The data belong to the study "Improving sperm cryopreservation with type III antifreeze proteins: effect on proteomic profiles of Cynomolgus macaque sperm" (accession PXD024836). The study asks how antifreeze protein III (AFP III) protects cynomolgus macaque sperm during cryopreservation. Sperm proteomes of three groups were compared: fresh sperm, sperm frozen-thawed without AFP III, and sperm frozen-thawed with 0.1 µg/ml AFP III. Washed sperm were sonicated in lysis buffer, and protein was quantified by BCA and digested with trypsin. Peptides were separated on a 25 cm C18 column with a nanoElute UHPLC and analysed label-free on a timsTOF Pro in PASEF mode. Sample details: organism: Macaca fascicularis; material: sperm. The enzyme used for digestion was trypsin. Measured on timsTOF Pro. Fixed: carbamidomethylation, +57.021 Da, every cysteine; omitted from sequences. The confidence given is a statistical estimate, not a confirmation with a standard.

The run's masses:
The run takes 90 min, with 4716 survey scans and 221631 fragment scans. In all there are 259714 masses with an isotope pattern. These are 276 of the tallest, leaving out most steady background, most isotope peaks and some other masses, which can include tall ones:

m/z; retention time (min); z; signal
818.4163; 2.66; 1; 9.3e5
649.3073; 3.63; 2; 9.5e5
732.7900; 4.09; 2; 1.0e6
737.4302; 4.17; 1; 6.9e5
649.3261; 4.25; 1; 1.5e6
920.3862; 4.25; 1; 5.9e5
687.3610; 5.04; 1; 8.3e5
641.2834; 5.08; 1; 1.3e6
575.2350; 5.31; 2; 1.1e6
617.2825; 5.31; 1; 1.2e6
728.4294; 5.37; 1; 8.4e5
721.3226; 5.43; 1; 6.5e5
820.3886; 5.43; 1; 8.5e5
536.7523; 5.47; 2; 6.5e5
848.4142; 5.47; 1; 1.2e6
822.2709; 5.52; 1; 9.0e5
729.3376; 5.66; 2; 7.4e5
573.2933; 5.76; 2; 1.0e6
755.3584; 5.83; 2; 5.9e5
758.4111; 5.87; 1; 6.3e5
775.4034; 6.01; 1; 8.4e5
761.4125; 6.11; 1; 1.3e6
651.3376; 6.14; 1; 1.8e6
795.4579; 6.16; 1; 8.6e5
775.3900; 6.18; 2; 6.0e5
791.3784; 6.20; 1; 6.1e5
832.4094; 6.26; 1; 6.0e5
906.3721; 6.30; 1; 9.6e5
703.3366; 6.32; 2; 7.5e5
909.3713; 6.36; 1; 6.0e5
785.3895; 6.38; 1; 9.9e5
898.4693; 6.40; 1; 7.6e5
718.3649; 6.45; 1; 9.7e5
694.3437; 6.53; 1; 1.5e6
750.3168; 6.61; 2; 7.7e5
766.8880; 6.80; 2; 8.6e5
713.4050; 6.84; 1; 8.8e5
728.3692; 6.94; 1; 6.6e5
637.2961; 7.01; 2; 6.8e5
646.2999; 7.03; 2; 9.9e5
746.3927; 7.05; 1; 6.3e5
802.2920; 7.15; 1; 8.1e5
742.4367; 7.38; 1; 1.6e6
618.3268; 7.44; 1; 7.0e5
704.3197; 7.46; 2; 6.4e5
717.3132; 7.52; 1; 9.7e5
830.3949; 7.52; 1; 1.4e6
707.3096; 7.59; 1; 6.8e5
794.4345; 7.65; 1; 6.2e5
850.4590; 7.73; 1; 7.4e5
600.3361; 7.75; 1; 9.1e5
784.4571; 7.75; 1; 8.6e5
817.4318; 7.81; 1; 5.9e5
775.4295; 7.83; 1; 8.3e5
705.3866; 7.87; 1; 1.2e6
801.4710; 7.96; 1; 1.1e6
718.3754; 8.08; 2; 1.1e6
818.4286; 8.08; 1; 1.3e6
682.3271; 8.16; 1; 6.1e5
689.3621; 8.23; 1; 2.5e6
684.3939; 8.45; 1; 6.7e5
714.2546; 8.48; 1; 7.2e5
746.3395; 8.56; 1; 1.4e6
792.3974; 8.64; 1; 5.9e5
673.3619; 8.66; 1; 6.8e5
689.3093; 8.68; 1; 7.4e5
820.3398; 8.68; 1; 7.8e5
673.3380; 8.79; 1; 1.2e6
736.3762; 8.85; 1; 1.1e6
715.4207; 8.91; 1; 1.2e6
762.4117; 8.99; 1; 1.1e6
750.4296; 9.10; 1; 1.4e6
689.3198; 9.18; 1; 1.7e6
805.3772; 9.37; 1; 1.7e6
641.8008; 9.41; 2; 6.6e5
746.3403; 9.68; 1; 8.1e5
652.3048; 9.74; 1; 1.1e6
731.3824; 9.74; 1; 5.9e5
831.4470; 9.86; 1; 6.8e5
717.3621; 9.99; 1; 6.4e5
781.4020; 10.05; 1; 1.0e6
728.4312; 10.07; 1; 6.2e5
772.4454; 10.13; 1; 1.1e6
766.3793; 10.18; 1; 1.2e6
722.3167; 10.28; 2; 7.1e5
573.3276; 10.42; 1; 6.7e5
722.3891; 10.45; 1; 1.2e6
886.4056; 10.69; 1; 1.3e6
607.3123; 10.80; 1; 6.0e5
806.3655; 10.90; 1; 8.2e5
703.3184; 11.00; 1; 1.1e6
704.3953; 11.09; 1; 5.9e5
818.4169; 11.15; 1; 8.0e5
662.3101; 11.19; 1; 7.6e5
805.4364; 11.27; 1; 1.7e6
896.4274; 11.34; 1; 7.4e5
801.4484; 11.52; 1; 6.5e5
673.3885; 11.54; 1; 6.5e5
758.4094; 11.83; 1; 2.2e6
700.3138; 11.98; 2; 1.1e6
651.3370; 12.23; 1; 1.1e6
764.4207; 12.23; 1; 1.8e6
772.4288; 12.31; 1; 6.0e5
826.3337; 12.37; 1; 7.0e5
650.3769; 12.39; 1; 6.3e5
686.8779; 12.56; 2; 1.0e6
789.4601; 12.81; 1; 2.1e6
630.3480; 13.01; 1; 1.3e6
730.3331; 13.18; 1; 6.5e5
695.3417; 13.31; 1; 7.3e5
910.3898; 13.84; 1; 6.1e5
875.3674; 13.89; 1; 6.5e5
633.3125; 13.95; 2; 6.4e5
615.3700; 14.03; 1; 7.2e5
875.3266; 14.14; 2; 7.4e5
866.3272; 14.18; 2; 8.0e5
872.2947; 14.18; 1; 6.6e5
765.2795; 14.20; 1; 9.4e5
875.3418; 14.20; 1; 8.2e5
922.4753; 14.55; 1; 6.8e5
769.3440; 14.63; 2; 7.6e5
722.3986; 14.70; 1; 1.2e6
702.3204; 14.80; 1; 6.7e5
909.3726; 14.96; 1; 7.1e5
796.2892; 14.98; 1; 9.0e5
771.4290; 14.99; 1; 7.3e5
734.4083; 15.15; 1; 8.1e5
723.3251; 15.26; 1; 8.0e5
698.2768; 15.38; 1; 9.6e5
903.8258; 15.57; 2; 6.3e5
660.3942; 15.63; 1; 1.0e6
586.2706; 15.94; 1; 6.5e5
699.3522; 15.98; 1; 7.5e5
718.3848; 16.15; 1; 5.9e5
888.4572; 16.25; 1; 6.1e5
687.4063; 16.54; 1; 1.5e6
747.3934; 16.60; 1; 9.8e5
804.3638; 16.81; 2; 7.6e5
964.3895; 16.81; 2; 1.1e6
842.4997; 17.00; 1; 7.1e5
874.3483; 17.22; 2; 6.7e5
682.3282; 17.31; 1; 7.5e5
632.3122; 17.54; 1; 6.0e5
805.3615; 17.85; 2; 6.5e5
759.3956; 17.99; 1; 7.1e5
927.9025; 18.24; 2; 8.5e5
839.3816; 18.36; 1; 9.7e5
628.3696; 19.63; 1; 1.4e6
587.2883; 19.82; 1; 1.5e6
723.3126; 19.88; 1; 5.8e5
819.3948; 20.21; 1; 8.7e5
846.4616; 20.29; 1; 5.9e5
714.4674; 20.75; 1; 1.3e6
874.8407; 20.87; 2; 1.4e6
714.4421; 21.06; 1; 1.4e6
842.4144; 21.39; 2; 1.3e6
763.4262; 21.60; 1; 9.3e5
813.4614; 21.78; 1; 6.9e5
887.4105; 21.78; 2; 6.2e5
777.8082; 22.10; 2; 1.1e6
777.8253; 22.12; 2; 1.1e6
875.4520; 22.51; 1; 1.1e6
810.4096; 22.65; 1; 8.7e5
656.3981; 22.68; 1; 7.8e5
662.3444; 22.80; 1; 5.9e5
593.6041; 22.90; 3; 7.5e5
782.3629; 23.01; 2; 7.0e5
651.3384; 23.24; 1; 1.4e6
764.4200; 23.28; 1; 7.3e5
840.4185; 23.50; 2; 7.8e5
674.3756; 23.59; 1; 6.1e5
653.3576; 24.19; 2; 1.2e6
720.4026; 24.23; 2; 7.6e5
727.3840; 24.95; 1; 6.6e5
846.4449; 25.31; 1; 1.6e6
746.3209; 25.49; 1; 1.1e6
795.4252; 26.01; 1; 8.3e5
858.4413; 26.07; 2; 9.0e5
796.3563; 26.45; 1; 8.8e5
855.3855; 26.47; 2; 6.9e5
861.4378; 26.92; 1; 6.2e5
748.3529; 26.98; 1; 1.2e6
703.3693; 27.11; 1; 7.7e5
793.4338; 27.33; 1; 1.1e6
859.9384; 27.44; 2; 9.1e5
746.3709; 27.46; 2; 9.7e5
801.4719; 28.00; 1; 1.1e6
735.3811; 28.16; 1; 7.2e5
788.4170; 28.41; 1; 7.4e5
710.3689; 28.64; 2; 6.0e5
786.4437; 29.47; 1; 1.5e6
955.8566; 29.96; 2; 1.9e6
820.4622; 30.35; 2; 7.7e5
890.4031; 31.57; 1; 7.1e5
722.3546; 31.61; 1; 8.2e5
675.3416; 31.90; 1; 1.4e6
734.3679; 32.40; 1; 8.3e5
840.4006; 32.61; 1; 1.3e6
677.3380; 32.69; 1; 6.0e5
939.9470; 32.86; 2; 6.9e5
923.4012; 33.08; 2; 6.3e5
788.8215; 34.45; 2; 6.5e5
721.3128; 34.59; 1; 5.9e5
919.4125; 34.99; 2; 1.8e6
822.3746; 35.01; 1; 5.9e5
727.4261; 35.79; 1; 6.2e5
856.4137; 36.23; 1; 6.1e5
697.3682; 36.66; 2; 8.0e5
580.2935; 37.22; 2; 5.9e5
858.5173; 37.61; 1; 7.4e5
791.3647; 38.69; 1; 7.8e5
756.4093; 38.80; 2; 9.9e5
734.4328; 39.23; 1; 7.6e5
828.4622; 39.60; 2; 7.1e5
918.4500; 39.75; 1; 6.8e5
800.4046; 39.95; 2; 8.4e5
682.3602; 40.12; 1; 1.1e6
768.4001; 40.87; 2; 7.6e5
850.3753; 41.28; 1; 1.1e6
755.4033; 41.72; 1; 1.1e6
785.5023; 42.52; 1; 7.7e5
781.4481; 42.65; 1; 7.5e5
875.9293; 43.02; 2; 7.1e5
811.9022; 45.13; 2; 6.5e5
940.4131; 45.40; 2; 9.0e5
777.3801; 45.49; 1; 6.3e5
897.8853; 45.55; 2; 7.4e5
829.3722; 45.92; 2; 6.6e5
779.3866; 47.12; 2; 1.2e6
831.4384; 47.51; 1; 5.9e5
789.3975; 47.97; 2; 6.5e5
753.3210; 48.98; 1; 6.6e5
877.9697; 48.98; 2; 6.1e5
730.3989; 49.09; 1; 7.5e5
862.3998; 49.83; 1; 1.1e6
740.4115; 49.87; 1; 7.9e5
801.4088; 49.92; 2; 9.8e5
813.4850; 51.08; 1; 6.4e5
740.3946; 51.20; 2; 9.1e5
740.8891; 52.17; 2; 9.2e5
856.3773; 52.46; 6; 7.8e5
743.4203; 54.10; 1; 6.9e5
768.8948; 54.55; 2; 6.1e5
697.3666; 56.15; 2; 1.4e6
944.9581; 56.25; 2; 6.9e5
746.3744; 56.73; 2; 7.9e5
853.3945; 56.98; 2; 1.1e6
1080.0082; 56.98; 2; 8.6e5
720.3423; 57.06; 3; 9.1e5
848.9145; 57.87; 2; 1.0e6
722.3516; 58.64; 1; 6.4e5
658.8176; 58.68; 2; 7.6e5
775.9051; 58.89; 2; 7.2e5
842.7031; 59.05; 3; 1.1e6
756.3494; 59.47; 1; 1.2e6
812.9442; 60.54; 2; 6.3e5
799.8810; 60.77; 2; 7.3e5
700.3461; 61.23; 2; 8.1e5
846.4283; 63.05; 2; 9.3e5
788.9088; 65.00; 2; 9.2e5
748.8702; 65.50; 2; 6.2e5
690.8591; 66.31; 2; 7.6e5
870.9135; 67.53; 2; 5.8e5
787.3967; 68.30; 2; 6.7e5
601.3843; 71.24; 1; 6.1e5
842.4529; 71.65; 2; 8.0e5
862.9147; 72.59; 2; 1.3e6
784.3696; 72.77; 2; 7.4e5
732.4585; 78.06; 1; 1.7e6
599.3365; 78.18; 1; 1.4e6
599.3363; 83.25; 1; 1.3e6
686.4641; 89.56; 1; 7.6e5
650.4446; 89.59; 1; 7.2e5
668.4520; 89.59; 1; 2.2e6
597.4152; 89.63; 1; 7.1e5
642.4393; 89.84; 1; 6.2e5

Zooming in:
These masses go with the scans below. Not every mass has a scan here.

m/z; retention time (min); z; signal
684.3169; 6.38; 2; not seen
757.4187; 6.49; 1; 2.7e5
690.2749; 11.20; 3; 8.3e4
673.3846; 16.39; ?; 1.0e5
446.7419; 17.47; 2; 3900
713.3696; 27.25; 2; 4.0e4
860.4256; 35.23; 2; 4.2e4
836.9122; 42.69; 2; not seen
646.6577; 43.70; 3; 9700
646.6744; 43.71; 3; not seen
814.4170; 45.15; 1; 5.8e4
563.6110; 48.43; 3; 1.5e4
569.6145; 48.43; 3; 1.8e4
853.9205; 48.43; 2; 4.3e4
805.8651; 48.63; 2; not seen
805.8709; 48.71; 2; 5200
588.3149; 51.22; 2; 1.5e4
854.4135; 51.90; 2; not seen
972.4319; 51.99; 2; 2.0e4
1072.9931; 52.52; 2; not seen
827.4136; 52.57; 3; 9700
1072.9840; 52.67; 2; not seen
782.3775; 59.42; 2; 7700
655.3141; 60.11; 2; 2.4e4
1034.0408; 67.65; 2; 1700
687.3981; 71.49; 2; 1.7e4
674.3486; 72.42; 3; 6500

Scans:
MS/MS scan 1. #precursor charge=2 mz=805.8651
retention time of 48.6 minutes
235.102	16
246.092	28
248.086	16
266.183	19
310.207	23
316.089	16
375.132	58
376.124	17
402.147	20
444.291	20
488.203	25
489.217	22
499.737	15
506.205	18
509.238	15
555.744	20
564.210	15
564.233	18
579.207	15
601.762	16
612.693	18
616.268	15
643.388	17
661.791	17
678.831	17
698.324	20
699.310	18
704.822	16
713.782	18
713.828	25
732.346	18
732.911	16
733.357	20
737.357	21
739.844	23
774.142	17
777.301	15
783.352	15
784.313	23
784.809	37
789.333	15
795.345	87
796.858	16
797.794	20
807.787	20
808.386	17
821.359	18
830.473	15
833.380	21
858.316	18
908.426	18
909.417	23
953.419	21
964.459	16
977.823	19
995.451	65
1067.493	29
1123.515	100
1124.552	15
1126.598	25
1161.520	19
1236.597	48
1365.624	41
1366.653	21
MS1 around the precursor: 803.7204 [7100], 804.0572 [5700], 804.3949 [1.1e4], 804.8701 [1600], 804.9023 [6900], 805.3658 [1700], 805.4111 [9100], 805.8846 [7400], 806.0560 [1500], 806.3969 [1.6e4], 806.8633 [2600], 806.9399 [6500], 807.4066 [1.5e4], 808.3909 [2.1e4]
Annotation: y(7) = 795.345, y(8) = 908.426, y(9) = 995.451, y(11) = 1123.515, y(12) = 1236.597, y(13) = 1365.624, b(2) = 246.092, b(3) = 375.132, b(6) = 616.268, y(14)-18^2 = 739.844, parent-18^2 = 796.858
Peptide: NMEIGASLFDEEGAK
Posterior probability: 0.90

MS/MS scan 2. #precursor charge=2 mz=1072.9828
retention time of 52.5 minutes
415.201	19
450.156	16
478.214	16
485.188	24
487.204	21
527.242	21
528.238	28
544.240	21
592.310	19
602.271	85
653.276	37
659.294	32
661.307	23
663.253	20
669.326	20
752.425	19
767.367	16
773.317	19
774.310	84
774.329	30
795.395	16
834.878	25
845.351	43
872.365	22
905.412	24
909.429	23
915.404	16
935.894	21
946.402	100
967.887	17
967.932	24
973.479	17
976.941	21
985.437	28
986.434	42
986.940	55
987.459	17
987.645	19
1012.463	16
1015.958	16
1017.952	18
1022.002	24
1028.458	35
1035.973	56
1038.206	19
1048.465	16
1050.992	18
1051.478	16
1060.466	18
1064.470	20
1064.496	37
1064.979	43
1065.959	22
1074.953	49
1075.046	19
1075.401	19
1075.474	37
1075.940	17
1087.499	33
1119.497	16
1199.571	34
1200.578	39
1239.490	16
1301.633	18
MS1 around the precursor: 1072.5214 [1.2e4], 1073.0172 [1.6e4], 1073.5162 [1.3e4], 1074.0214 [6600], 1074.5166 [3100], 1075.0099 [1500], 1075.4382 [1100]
Annotation: y(6) = 602.271, y(7) = 659.294, y(8) = 774.329, y(9) = 845.351, y(10) = 946.402, b(7) = 767.367, b(9) = 985.437, b(11) = 1199.571, y(5)-18 = 487.204, y(18)-17^2 = 915.404, y(20)-18^2 = 1028.458, b(19)-18^2 = 976.941, parent-17^2 = 1064.470, int PENSV = 527.242, parent-17^2 13C = 1064.979, b(11) 13C = 1200.578
Peptide: ALNPSHFMSTITAN(+0.98)GPENSVG
Posterior probability: 0.80
Alternative assignments: other (0.20)

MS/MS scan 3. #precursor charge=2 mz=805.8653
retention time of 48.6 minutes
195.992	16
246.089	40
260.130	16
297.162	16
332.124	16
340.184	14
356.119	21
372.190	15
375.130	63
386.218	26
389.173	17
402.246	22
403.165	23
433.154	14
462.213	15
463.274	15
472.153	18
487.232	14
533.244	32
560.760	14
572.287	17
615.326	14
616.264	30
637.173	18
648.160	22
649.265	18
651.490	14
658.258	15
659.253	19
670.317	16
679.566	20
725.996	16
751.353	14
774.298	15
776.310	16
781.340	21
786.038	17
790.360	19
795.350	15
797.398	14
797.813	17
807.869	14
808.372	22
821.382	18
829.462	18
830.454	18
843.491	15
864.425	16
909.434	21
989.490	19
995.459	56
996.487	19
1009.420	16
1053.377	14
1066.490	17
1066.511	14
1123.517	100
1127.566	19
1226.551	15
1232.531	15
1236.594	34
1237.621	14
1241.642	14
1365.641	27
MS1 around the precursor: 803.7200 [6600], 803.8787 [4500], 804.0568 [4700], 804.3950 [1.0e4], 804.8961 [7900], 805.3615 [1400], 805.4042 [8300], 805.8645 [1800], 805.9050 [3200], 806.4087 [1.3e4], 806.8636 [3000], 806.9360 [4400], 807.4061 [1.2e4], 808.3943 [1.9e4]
The same precursor as scan 1 and at about the same time. Shared peaks include scan 1's b(2), b(3), y(7), y(9), y(11), y(12) and y(13).
Annotation: y(7) = 795.350, y(9) = 995.459, y(10) = 1066.490, y(11) = 1123.517, y(12) = 1236.594, y(13) = 1365.641, b(2) = 246.089, b(3) = 375.130, y(7)-18^2 = 389.173
Peptide: NMEIGASLFDEEGAK
Posterior probability: 0.90

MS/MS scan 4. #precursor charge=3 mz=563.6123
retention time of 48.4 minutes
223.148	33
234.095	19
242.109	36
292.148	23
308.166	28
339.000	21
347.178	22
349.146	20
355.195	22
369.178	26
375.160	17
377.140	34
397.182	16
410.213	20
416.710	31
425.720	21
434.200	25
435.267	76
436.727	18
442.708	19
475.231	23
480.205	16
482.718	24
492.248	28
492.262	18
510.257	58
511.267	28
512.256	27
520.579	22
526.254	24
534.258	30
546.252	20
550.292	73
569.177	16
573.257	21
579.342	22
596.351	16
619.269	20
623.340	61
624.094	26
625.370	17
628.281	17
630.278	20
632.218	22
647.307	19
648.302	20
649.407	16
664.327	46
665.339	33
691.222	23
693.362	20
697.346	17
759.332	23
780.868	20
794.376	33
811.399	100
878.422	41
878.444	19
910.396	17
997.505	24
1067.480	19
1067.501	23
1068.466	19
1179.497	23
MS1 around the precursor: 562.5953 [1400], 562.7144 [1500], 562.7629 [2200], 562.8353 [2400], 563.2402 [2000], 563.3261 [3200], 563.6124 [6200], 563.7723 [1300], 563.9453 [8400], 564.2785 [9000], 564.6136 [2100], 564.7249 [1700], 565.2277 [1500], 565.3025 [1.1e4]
Annotation: y(3) = 435.267, y(4) = 550.292, y(5) = 664.327, y(6) = 811.399, b(3) = 308.166, b(5) = 510.257, b(6) = 623.340, b(9) = 878.444, y(5)-17 = 647.307, y(6)-17 = 794.376, b(5)-18 = 492.262, b(12)-17^2 = 619.269, a(2) = 223.148, int TLAS(-18.01) = 355.195, int DFN = 377.140
Peptide: LHGTTLAS(-18.01)DFNDFIR
Posterior probability: 0.20
Alternative assignments: LHGTTLASD(-18.01)FNDFIR (0.15); other (0.65)
The fragments leave the site open.

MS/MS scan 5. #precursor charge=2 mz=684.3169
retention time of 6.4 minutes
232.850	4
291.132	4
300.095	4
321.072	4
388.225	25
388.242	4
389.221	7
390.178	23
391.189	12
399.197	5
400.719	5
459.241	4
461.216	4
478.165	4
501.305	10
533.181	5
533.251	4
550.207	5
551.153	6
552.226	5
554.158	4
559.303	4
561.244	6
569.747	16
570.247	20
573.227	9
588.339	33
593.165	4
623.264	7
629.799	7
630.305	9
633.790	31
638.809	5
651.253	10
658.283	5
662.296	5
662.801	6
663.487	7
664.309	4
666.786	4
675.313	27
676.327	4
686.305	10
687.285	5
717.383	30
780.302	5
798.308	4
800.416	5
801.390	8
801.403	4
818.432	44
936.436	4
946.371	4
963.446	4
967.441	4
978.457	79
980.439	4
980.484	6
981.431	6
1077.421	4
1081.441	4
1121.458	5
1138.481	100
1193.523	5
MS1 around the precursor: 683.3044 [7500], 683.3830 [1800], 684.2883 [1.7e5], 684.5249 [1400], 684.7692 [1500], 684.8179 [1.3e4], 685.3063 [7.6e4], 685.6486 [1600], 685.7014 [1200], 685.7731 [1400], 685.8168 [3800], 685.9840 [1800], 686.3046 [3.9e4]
Annotation: y(3) = 388.225, y(4) = 501.305, y(5) = 588.339, y(6) = 717.383, y(7) = 818.432, y(8) = 978.457, y(9) = 1138.481, y(9)^2 = 569.747, y(10)^2 = 633.790, b(3) = 390.178, b(4) = 550.207, b(5) = 651.253, b(6) = 780.302, b(10) = 1193.523, y(7)-18 = 800.416, y(7)-17 = 801.403, y(7)-18^2 = 400.719, y(9)-17 = 1121.458, y(9)-17^2 = 561.244, b(4)-17 = 533.181, parent-18^2 = 675.313, int CCTE = 551.153, y(9)^2 13C = 570.247
Peptide: TKCCTESLVNR
Posterior probability: 0.99

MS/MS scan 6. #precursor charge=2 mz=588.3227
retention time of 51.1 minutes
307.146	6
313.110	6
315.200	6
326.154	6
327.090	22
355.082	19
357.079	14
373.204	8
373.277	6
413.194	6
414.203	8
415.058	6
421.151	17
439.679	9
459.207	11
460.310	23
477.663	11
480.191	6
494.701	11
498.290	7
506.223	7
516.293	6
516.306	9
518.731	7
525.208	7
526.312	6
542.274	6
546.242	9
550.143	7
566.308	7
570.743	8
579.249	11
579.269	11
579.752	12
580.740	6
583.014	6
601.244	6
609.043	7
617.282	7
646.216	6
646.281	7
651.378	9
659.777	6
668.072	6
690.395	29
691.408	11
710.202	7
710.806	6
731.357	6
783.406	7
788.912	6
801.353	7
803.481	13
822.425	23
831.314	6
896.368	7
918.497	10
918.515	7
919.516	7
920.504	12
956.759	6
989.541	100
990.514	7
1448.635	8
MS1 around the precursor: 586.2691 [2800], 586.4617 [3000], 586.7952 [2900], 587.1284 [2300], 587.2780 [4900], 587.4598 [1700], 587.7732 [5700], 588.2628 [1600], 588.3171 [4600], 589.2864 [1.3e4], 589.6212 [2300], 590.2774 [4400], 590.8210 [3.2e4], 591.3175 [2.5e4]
Annotation: y(3) = 373.277, y(4) = 460.310, y(6) = 690.395, y(7) = 803.481, y(8) = 918.515, y(9) = 989.541, int DLTE = 459.207, y(8) 13C = 919.516
Peptide: SVADLTESILK
Posterior probability: 0.99

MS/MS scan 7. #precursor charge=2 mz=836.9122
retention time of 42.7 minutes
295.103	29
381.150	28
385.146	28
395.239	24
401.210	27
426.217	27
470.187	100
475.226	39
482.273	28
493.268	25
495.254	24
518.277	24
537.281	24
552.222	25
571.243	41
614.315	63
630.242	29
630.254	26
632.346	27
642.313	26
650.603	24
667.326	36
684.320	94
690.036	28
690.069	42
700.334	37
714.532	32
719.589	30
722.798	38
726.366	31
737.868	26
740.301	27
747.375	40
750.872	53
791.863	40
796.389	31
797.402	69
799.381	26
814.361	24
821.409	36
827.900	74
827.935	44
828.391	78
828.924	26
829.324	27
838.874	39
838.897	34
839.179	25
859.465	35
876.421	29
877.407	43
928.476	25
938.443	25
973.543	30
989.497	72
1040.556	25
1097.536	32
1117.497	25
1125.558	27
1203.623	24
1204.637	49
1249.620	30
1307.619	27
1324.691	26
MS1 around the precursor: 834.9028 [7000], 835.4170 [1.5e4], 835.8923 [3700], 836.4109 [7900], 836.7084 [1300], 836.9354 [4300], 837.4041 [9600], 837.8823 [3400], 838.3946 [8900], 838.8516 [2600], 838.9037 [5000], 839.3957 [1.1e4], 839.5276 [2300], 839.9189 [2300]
Annotation: y(6) = 747.375, y(7) = 876.421, y(8) = 989.497, y(8)^2 = 495.254, y(10) = 1203.623, b(5) = 470.187, b(6) = 571.243, b(7) = 684.320, b(8) = 797.402, b(4)-18 = 381.150, parent-18^2 = 827.900, parent-17^2 = 828.391
Peptide: SSSHATLIENVLMDR
Posterior probability: 0.70
Alternative assignments: other (0.30)

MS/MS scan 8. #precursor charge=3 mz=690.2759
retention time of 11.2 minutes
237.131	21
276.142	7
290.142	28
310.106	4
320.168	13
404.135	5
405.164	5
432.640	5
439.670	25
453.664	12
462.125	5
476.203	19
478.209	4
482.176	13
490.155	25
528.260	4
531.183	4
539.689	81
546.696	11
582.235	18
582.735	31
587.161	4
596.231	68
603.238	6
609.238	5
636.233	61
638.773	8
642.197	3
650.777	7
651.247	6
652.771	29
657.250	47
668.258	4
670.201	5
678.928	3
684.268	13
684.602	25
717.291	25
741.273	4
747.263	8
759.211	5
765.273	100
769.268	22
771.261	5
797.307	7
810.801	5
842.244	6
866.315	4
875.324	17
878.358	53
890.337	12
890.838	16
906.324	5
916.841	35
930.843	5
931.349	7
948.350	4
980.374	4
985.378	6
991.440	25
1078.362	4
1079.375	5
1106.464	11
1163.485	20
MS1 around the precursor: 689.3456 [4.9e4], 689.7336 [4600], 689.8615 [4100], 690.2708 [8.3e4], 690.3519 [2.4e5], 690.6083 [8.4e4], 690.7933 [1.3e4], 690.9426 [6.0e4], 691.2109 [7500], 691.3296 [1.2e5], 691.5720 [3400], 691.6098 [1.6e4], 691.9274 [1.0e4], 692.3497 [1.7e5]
Annotation: y(2) = 290.142, y(3) = 405.164, y(4) = 476.203, y(5) = 636.233, y(6) = 765.273, y(7) = 878.358, y(8) = 991.440, y(9) = 1106.464, y(10) = 1163.485, y(11)^2 = 650.777, y(13)^2 = 810.801, y(14)^2 = 875.324, y(15)^2 = 916.841, y(16)^2 = 985.378, y(16)^3 = 657.250, b(2) = 237.131, b(3) = 320.168, b(5) = 609.238, b(6) = 769.268, b(7) = 906.324, b(7)^2 = 453.664, b(8)^2 = 482.176, b(9) = 1078.362, b(9)^2 = 539.689, b(10)^2 = 596.231, b(11)^2 = 652.771, b(12)^2 = 717.291, b(13)^2 = 797.307, b(15)^2 = 890.337, y(5)-17^2 = 310.106, y(6)-18 = 747.263, y(14)-18^2 = 866.315, a(6) = 741.273, parent-18^3 = 684.268, parent-17^3 = 684.602, int CADD = 462.125, int ECCH = 587.161, b(15)^2 13C = 890.838, b(9) 13C = 1079.375
Peptide: VHT(-18.01)ECCHGDLLECADDR
Posterior probability: 0.80
Alternative assignments: VHTE(-18.01)CCHGDLLECADDR (0.10)
The fragments leave the site open.

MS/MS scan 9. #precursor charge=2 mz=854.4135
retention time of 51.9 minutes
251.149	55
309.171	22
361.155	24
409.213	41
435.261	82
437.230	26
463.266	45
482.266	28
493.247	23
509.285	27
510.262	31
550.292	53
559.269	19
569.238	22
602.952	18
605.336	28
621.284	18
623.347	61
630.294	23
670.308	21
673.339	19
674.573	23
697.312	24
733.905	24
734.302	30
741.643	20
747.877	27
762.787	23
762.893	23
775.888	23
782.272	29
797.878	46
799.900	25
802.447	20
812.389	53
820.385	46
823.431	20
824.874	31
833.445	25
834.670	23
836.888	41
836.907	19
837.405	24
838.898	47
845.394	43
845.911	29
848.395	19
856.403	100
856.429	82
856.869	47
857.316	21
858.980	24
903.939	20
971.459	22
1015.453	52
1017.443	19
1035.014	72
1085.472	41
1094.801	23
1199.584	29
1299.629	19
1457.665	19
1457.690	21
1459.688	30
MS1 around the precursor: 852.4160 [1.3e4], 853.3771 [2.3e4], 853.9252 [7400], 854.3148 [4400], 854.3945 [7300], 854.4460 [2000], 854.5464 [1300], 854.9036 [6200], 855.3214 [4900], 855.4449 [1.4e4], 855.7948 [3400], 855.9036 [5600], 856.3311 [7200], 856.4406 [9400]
Annotation: y(3) = 435.261, y(4) = 550.292, y(6) = 812.389, y(9) = 1085.472, y(11) = 1299.629, y(13) = 1457.690, y(14)^2 = 797.878, b(2) = 251.149, b(4) = 409.213, b(5) = 510.262, b(6) = 623.347, b(6)-18 = 605.336, a(5) = 482.266, parent-18^2 = 845.394, parent-17^2 = 845.911
Peptide: LHGTTLASDFN(+0.98)DFIR
Posterior probability: 0.99

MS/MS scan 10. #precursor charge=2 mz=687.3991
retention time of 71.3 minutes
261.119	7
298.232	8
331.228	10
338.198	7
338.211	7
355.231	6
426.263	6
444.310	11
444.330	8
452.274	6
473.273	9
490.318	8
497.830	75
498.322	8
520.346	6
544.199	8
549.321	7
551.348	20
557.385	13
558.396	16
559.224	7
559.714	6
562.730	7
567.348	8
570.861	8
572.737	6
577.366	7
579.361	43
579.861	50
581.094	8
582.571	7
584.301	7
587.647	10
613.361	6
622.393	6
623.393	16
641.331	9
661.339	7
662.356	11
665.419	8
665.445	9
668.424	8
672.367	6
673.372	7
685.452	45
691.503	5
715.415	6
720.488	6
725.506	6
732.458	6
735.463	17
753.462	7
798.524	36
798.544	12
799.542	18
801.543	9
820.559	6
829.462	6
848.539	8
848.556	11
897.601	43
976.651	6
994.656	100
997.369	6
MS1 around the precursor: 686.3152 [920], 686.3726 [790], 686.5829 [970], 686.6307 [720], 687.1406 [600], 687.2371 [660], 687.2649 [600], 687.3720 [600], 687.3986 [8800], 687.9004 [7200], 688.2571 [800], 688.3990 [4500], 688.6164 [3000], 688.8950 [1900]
Annotation: y(3) = 331.228, y(4) = 444.310, y(6) = 685.452, y(7) = 798.544, y(8) = 897.601, y(9) = 994.656, y(9)^2 = 497.830, y(10)^2 = 579.361, y(6)-17 = 668.424, int YP = 261.119, int IQL = 355.231, int QLLA = 426.263, int YPVI = 473.273, int PVIQL = 551.348, y(10)^2 13C = 579.861
Peptide: SEYPVIQLLALK
Posterior probability: 0.99

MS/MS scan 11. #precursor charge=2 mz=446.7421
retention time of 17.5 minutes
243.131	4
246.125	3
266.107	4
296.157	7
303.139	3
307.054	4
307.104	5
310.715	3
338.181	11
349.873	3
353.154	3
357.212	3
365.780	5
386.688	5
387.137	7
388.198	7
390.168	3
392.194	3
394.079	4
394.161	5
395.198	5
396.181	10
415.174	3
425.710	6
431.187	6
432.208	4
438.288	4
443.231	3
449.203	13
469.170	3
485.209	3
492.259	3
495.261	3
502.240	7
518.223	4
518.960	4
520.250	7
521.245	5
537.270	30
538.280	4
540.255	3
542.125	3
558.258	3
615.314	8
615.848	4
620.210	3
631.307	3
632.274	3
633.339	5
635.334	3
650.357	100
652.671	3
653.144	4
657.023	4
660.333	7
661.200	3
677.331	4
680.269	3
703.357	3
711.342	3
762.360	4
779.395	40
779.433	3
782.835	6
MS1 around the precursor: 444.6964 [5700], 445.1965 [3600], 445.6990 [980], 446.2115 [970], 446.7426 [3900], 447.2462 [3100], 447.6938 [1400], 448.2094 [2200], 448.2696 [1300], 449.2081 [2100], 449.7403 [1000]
Annotation: y(2) = 338.181, y(4) = 537.270, y(5) = 650.357, y(6) = 779.395, b(2) = 243.131, y(3)-17 = 449.203, y(4)-17 = 520.250, b(5)-17 = 538.280
Peptide: LELAQYR
Posterior probability: 0.65
Alternative assignments: other (0.35)

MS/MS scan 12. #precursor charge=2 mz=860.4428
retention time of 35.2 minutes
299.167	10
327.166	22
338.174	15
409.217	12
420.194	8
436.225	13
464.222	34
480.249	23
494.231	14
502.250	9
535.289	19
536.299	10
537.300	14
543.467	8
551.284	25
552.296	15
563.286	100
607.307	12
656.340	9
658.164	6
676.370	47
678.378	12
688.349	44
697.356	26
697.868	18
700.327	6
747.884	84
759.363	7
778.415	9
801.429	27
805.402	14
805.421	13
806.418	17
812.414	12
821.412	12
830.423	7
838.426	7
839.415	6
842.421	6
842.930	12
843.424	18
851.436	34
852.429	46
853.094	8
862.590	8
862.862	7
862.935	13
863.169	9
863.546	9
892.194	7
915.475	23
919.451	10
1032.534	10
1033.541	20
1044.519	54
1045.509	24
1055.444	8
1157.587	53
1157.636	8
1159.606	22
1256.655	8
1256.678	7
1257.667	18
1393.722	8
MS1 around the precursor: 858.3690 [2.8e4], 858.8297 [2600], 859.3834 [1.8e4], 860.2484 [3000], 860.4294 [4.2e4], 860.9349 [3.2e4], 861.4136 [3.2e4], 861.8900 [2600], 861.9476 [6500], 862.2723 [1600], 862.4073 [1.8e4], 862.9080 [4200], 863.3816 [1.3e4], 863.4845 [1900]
Annotation: y(2) = 338.174, y(3) = 409.217, y(4) = 480.249, y(5) = 551.284, y(6) = 688.349, y(7) = 801.429, y(8) = 915.475, y(9) = 1044.519, y(10) = 1157.587, y(11) = 1256.678, y(12) = 1393.722, y(12)^2 = 697.356, y(13)^2 = 747.884, b(3) = 327.166, b(4) = 464.222, b(5) = 563.286, b(6) = 676.370, b(7) = 805.421, b(8) = 919.451, b(9) = 1032.534, b(12)^2 = 656.340, a(3) = 299.167, a(4) = 436.225, parent-18^2 = 851.436, int ENLH = 494.231
Peptide: PQTHVIENLHAAAYR
Posterior probability: 0.99

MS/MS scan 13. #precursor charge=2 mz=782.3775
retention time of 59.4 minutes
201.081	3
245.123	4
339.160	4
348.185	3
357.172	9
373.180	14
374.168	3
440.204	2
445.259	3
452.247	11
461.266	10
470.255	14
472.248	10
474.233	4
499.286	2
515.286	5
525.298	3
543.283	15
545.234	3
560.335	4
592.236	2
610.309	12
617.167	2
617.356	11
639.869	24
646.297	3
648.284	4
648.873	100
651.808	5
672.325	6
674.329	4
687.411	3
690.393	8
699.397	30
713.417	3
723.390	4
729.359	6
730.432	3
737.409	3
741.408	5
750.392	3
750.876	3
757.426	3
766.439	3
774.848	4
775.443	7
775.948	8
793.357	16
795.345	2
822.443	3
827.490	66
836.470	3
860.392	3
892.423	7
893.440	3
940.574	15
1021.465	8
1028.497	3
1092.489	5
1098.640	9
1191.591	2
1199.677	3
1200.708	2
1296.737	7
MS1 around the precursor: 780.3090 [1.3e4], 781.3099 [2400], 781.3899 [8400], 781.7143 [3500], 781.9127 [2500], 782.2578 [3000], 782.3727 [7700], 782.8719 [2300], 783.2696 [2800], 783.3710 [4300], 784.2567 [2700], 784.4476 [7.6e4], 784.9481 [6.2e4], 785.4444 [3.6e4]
Annotation: y(5) = 545.234, y(6) = 646.297, y(7) = 793.357, y(8) = 892.423, y(9) = 1021.465, y(10) = 1092.489, y(11) = 1191.591, b(2) = 245.123, b(3) = 373.180, b(4) = 472.248, b(5) = 543.283, b(6) = 672.325, y(7)-64 = 729.359, y(10)-64 = 1028.497, y(12)-17^2 = 651.808
Peptide: PFQVAEVFTGHM(+15.99)GK
Posterior probability: 0.85
Alternative assignments: other (0.15)

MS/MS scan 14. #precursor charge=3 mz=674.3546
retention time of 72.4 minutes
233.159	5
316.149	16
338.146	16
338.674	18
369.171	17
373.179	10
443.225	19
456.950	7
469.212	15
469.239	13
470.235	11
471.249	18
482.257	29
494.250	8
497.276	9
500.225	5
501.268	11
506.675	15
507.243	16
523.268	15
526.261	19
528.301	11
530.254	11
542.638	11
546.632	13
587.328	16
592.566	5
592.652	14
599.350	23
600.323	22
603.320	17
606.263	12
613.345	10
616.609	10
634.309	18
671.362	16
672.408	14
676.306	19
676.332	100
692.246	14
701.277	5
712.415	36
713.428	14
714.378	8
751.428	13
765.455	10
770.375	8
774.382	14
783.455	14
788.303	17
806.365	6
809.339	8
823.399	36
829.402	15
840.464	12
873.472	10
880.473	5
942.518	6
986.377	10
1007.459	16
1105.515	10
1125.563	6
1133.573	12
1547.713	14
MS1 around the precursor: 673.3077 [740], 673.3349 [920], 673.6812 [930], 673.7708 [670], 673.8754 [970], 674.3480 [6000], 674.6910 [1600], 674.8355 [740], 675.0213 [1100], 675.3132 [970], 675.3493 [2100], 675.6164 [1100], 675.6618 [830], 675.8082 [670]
Annotation: y(6) = 676.332, y(6)^2 = 338.674, y(7) = 823.399, b(7) = 712.415, b(8) = 783.455, b(9) = 840.464, y(7)-17 = 806.365, b(5)-18 = 482.257, b(8)-18 = 765.455, int DTV = 316.149
Peptide: LADTVVLAGGSTLFPGFAER
Posterior probability: 0.90

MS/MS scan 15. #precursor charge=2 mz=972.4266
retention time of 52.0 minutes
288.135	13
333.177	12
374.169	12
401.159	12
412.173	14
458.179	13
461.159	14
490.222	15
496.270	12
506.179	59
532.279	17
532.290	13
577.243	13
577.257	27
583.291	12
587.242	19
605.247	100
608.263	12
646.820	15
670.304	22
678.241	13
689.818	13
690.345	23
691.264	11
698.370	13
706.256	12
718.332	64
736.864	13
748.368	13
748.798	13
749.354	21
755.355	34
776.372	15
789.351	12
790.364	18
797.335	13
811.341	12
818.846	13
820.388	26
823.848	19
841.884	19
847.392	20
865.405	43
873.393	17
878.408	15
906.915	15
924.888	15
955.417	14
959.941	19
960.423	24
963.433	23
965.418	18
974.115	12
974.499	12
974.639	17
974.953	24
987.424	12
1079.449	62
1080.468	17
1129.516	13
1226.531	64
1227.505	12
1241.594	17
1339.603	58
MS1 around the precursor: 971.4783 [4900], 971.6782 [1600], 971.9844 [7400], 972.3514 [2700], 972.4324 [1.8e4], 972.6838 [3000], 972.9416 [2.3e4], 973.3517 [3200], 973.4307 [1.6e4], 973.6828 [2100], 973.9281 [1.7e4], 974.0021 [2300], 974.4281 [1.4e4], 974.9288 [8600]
Annotation: y(4) = 532.290, y(6) = 748.368, y(9) = 1079.449, y(10) = 1226.531, y(11) = 1339.603, y(11)^2 = 670.304, y(13)^2 = 755.355, b(5) = 506.179, b(6) = 605.247, b(7) = 718.332, b(8) = 865.405, b(6)-18 = 587.242, b(8)-18 = 847.392, a(6) = 577.257, parent-18^2 = 963.433
Peptide: FDGDAVLFSDESEHFTK
Posterior probability: 0.90

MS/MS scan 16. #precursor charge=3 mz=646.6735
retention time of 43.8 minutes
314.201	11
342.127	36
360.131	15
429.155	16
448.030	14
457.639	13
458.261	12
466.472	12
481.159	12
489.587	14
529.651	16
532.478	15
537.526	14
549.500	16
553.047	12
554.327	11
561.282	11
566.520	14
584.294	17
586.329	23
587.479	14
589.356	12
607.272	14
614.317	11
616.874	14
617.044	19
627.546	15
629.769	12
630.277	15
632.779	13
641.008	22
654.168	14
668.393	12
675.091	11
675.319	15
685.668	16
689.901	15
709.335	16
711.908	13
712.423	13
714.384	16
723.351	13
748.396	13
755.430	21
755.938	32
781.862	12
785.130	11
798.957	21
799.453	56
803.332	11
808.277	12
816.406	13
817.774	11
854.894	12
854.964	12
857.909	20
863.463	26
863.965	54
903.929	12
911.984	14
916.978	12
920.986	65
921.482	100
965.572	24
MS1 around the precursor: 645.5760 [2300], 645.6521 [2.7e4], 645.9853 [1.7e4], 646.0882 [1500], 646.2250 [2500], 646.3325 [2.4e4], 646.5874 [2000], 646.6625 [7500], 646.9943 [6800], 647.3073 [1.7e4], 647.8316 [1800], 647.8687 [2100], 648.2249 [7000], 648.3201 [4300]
Annotation: y(9) = 965.572, y(12)^2 = 668.393, y(13)^2 = 711.908, y(14)^2 = 755.430, y(15)^2 = 798.957, y(16)^2 = 863.463, y(17)^2 = 920.986, b(3) = 342.127, b(4) = 429.155, b(11)^2 = 584.294, y(16)-17^2 = 854.964, y(17)-18^2 = 911.984, parent-17^3 = 641.008, y(14)^2 13C = 755.938, y(17)^2 13C = 921.482
Peptide: PDESSSTLRPPTTLPALR
Posterior probability: 0.70
Alternative assignments: other (0.30)

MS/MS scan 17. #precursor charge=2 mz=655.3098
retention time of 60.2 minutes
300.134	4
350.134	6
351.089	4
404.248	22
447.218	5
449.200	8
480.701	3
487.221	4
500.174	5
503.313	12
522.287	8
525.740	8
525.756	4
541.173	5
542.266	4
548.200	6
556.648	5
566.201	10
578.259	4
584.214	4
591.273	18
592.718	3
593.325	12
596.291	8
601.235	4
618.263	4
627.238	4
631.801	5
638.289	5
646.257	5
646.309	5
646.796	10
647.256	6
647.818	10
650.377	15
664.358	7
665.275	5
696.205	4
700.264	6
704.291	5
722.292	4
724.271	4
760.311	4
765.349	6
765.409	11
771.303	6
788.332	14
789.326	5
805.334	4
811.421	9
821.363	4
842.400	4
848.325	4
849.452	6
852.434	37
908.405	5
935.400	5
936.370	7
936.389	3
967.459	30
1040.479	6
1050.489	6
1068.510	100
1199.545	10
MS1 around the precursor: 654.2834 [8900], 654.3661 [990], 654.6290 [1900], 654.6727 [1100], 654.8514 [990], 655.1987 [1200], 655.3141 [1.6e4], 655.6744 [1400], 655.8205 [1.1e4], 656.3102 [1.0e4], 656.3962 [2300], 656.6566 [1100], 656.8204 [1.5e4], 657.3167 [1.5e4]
Annotation: y(4) = 522.287, y(5) = 593.325, y(6) = 664.358, y(7) = 811.421, b(6) = 646.257, b(8) = 788.332, b(9) = 935.400, b(7)-17 = 700.264, b(8)-17 = 771.303, a(6) = 618.263, parent-18^2 = 646.309, parent-17^2 = 646.796
Peptide: GVMD(-18.01)NFAAFVEK
Posterior probability: 0.25
Alternative assignments: other (0.75)

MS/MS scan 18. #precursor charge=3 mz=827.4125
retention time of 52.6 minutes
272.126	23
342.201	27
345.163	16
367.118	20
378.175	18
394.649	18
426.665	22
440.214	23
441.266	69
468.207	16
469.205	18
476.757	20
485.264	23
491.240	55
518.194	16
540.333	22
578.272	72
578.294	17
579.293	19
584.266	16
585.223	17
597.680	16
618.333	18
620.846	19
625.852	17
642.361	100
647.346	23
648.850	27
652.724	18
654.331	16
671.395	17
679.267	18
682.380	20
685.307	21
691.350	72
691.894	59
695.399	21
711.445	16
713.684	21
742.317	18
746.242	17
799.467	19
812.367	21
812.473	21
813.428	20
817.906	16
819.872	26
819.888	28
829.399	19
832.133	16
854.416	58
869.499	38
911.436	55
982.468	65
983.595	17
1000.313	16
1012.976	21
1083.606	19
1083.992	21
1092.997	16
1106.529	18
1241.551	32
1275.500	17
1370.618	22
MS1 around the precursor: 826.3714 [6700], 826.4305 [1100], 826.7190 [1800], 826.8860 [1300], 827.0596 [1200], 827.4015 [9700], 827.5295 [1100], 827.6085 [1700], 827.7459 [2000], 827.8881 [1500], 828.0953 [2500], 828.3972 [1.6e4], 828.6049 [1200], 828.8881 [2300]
Annotation: y(4) = 491.240, y(5) = 578.272, y(6) = 691.350, y(7) = 854.416, y(8) = 911.436, y(9) = 982.468, y(12) = 1241.551, y(13)^2 = 685.307, y(20)^3 = 713.684, b(3) = 342.201, b(4) = 441.266, b(5) = 540.333, b(7) = 812.473, b(8) = 869.499, b(12)^2 = 648.850, int DVVK(+43.01) = 485.264
Peptide: IIDVVK(+43.01)TGIEQGSDAGYLSESQK
Posterior probability: 0.90

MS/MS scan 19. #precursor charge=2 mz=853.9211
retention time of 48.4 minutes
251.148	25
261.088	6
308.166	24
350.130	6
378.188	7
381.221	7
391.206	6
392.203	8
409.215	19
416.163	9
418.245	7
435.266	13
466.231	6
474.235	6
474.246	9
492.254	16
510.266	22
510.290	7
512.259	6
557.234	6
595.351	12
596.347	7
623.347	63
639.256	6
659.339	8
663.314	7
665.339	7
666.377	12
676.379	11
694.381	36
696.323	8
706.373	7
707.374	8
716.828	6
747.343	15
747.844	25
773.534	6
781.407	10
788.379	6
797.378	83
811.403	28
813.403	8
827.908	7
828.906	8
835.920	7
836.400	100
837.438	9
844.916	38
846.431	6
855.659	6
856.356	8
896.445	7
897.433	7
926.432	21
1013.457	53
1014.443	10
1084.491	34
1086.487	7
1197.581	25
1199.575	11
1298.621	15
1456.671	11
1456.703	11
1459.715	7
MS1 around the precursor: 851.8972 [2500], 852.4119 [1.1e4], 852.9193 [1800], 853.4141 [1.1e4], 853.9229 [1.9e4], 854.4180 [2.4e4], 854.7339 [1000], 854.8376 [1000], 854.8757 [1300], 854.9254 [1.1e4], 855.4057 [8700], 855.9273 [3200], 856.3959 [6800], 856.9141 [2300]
Relative to scan 9, the neutral mass is about 0.98 Da lighter. Recurring here: scan 9's b(2), b(4), b(5), b(6) and y(3). Shifted by that mass, divided by the ion's charge: scan 9's y(6) to 811.403, y(9) to 1084.491, y(11) to 1298.621, y(13) to 1456.703, y(14)^2 to 797.378.
Annotation: y(3) = 435.266, y(6) = 811.403, y(7) = 926.432, y(8) = 1013.457, y(9) = 1084.491, y(10) = 1197.581, y(11) = 1298.621, y(13) = 1456.703, y(14)^2 = 797.378, b(2) = 251.148, b(3) = 308.166, b(4) = 409.215, b(5) = 510.266, b(6) = 623.347, b(7) = 694.381, b(8) = 781.407, b(9) = 896.445, y(3)-17 = 418.245, y(14)-18^2 = 788.379, b(4)-18 = 391.206, b(5)-18 = 492.254, b(7)-18 = 676.379, a(4) = 381.221, a(6) = 595.351, parent-18^2 = 844.916, int SDF = 350.130
Peptide: LHGTTLASDFNDFIR
Posterior probability: 0.99

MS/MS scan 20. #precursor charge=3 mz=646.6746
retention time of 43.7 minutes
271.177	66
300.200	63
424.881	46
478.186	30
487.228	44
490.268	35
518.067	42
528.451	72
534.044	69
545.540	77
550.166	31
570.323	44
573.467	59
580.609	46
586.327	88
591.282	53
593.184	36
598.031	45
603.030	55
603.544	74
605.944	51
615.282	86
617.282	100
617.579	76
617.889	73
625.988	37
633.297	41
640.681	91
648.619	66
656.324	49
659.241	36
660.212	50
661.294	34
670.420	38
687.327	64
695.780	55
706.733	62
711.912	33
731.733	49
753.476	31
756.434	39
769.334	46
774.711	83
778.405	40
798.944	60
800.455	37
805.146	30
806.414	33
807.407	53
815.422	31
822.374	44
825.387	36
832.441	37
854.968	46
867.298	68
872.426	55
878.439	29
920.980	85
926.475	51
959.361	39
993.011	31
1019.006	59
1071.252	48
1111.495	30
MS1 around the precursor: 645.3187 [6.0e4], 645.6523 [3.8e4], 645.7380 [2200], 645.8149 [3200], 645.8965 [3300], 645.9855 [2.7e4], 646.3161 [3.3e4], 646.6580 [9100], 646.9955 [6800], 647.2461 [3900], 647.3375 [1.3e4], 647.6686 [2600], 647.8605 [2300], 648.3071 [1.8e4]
Annotation: y(6) = 670.420, y(11)^2 = 617.889, y(13)^2 = 711.912, y(15)^2 = 798.944, y(17)^2 = 920.980, b(9)^2 = 487.228, y(2)-17 = 271.177, y(7)-18 = 753.476, y(16)-17^2 = 854.968, parent-18^3 = 640.681
Peptide: PDESSSTLRPPTTLPALR
Posterior probability: 0.50
Alternative assignments: other (0.50)

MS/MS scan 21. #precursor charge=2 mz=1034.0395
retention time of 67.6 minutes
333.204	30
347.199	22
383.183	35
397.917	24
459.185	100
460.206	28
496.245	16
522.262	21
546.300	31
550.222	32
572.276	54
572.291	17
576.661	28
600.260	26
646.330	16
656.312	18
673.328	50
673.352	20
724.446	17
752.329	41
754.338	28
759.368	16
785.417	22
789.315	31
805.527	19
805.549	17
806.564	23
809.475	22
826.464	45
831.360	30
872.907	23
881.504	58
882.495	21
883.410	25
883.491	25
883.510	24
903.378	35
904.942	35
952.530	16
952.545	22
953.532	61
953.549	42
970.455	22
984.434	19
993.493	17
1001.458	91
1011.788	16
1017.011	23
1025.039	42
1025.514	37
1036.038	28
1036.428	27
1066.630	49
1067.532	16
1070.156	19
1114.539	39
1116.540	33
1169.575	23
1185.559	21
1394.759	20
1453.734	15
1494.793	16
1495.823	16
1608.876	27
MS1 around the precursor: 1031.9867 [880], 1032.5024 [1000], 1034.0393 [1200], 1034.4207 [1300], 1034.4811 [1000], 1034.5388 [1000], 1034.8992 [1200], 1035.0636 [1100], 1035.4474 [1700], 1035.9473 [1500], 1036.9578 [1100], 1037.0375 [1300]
Annotation: none made
Peptide: no reliable match

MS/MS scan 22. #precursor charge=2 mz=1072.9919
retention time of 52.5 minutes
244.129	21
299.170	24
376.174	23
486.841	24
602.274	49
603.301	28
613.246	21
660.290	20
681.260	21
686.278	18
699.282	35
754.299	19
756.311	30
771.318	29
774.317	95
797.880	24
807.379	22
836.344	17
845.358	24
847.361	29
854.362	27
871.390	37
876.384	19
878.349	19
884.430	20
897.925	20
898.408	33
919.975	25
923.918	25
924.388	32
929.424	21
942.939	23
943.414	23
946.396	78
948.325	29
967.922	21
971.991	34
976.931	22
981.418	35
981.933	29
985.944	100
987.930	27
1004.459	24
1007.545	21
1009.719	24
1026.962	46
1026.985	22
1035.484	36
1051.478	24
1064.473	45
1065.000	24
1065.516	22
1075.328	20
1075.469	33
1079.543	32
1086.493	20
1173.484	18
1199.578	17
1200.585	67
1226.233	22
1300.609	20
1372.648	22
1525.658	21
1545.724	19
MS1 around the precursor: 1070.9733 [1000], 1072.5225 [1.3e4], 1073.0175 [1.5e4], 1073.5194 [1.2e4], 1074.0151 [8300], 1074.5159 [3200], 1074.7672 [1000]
Annotation: y(4) = 376.174, y(6) = 602.274, y(8) = 774.317, y(9) = 845.358, y(10) = 946.396, y(15) = 1525.658, y(18)^2 = 923.918, b(3) = 299.170, b(8) = 898.408, b(10) = 1086.493, b(11) = 1199.578, b(12) = 1300.609, b(19)^2 = 985.944, b(20)^2 = 1035.484, y(3)-18 = 244.129, y(8)-18 = 756.311, b(17)-18^2 = 876.384, b(19)-18^2 = 976.931, b(20)-17^2 = 1026.962, parent-17^2 = 1064.473
Peptide: ALNPSHFMSTITAN(+0.98)GPENSVG
Posterior probability: 0.98

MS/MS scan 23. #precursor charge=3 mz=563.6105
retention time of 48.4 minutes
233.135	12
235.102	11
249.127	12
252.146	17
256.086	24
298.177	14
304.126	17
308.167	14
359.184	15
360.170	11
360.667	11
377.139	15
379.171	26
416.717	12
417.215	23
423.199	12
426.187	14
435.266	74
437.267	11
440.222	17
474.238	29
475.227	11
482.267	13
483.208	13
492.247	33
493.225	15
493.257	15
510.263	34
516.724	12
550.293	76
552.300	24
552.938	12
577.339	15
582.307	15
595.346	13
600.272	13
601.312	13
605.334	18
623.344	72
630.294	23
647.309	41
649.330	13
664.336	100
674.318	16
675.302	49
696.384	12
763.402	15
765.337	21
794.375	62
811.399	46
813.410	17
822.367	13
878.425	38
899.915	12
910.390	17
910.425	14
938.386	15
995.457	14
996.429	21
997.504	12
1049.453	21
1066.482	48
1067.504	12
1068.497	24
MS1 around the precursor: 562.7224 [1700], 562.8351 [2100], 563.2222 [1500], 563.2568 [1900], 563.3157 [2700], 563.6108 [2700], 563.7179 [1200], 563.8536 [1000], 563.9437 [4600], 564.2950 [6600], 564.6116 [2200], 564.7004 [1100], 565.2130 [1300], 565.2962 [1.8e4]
Against scan 19, this peptide measures about 18.02 Da lighter. The peaks in common include scan 19's b(3), b(5), b(6), y(3) and y(6). Shifted by that mass: scan 19's b(8) to 763.402, b(9) to 878.425, y(9) to 1066.482.
Annotation: y(3) = 435.266, y(4) = 550.293, y(5) = 664.336, y(6) = 811.399, y(9) = 1066.482, b(3) = 308.167, b(5) = 510.263, b(6) = 623.344, b(8) = 763.402, b(9) = 878.425, y(5)-17 = 647.309, y(6)-17 = 794.375, y(9)-17 = 1049.453, b(2)-18 = 233.135, b(5)-18 = 492.247, b(6)-18 = 605.334, a(5) = 482.267, a(6) = 595.346, int DFN = 377.139
Peptide: LHGTTLAS(-18.01)DFNDFIR
Posterior probability: 0.60
Alternative assignments: LHGTTLASD(-18.01)FNDFIR (0.30)
The fragments leave the site open.

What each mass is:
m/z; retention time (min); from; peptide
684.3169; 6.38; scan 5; TKCCTESLVNR
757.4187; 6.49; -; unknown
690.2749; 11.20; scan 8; VHT(-18.01)ECCHGDLLECADDR (site uncertain)
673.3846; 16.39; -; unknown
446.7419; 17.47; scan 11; LELAQYR (uncertain)
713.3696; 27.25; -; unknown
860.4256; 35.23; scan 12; PQTHVIENLHAAAYR
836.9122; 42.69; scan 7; SSSHATLIENVLMDR (uncertain)
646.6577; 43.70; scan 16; PDESSSTLRPPTTLPALR (uncertain)
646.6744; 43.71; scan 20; PDESSSTLRPPTTLPALR (uncertain)
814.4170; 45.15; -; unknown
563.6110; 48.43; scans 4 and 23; LHGTTLAS(-18.01)DFNDFIR (site uncertain)
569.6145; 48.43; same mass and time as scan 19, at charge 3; LHGTTLASDFNDFIR
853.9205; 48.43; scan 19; LHGTTLASDFNDFIR
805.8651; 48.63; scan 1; NMEIGASLFDEEGAK
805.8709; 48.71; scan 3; NMEIGASLFDEEGAK
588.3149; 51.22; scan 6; SVADLTESILK
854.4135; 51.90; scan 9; LHGTTLASDFN(+0.98)DFIR
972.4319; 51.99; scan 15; FDGDAVLFSDESEHFTK
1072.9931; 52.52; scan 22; ALNPSHFMSTITAN(+0.98)GPENSVG
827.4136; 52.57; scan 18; IIDVVK(+43.01)TGIEQGSDAGYLSESQK
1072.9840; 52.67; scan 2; ALNPSHFMSTITAN(+0.98)GPENSVG (uncertain)
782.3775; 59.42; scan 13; PFQVAEVFTGHM(+15.99)GK
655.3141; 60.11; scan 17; GVMD(-18.01)NFAAFVEK (only a guess)
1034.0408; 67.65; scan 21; unknown
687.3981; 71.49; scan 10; SEYPVIQLLALK
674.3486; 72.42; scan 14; LADTVVLAGGSTLFPGFAER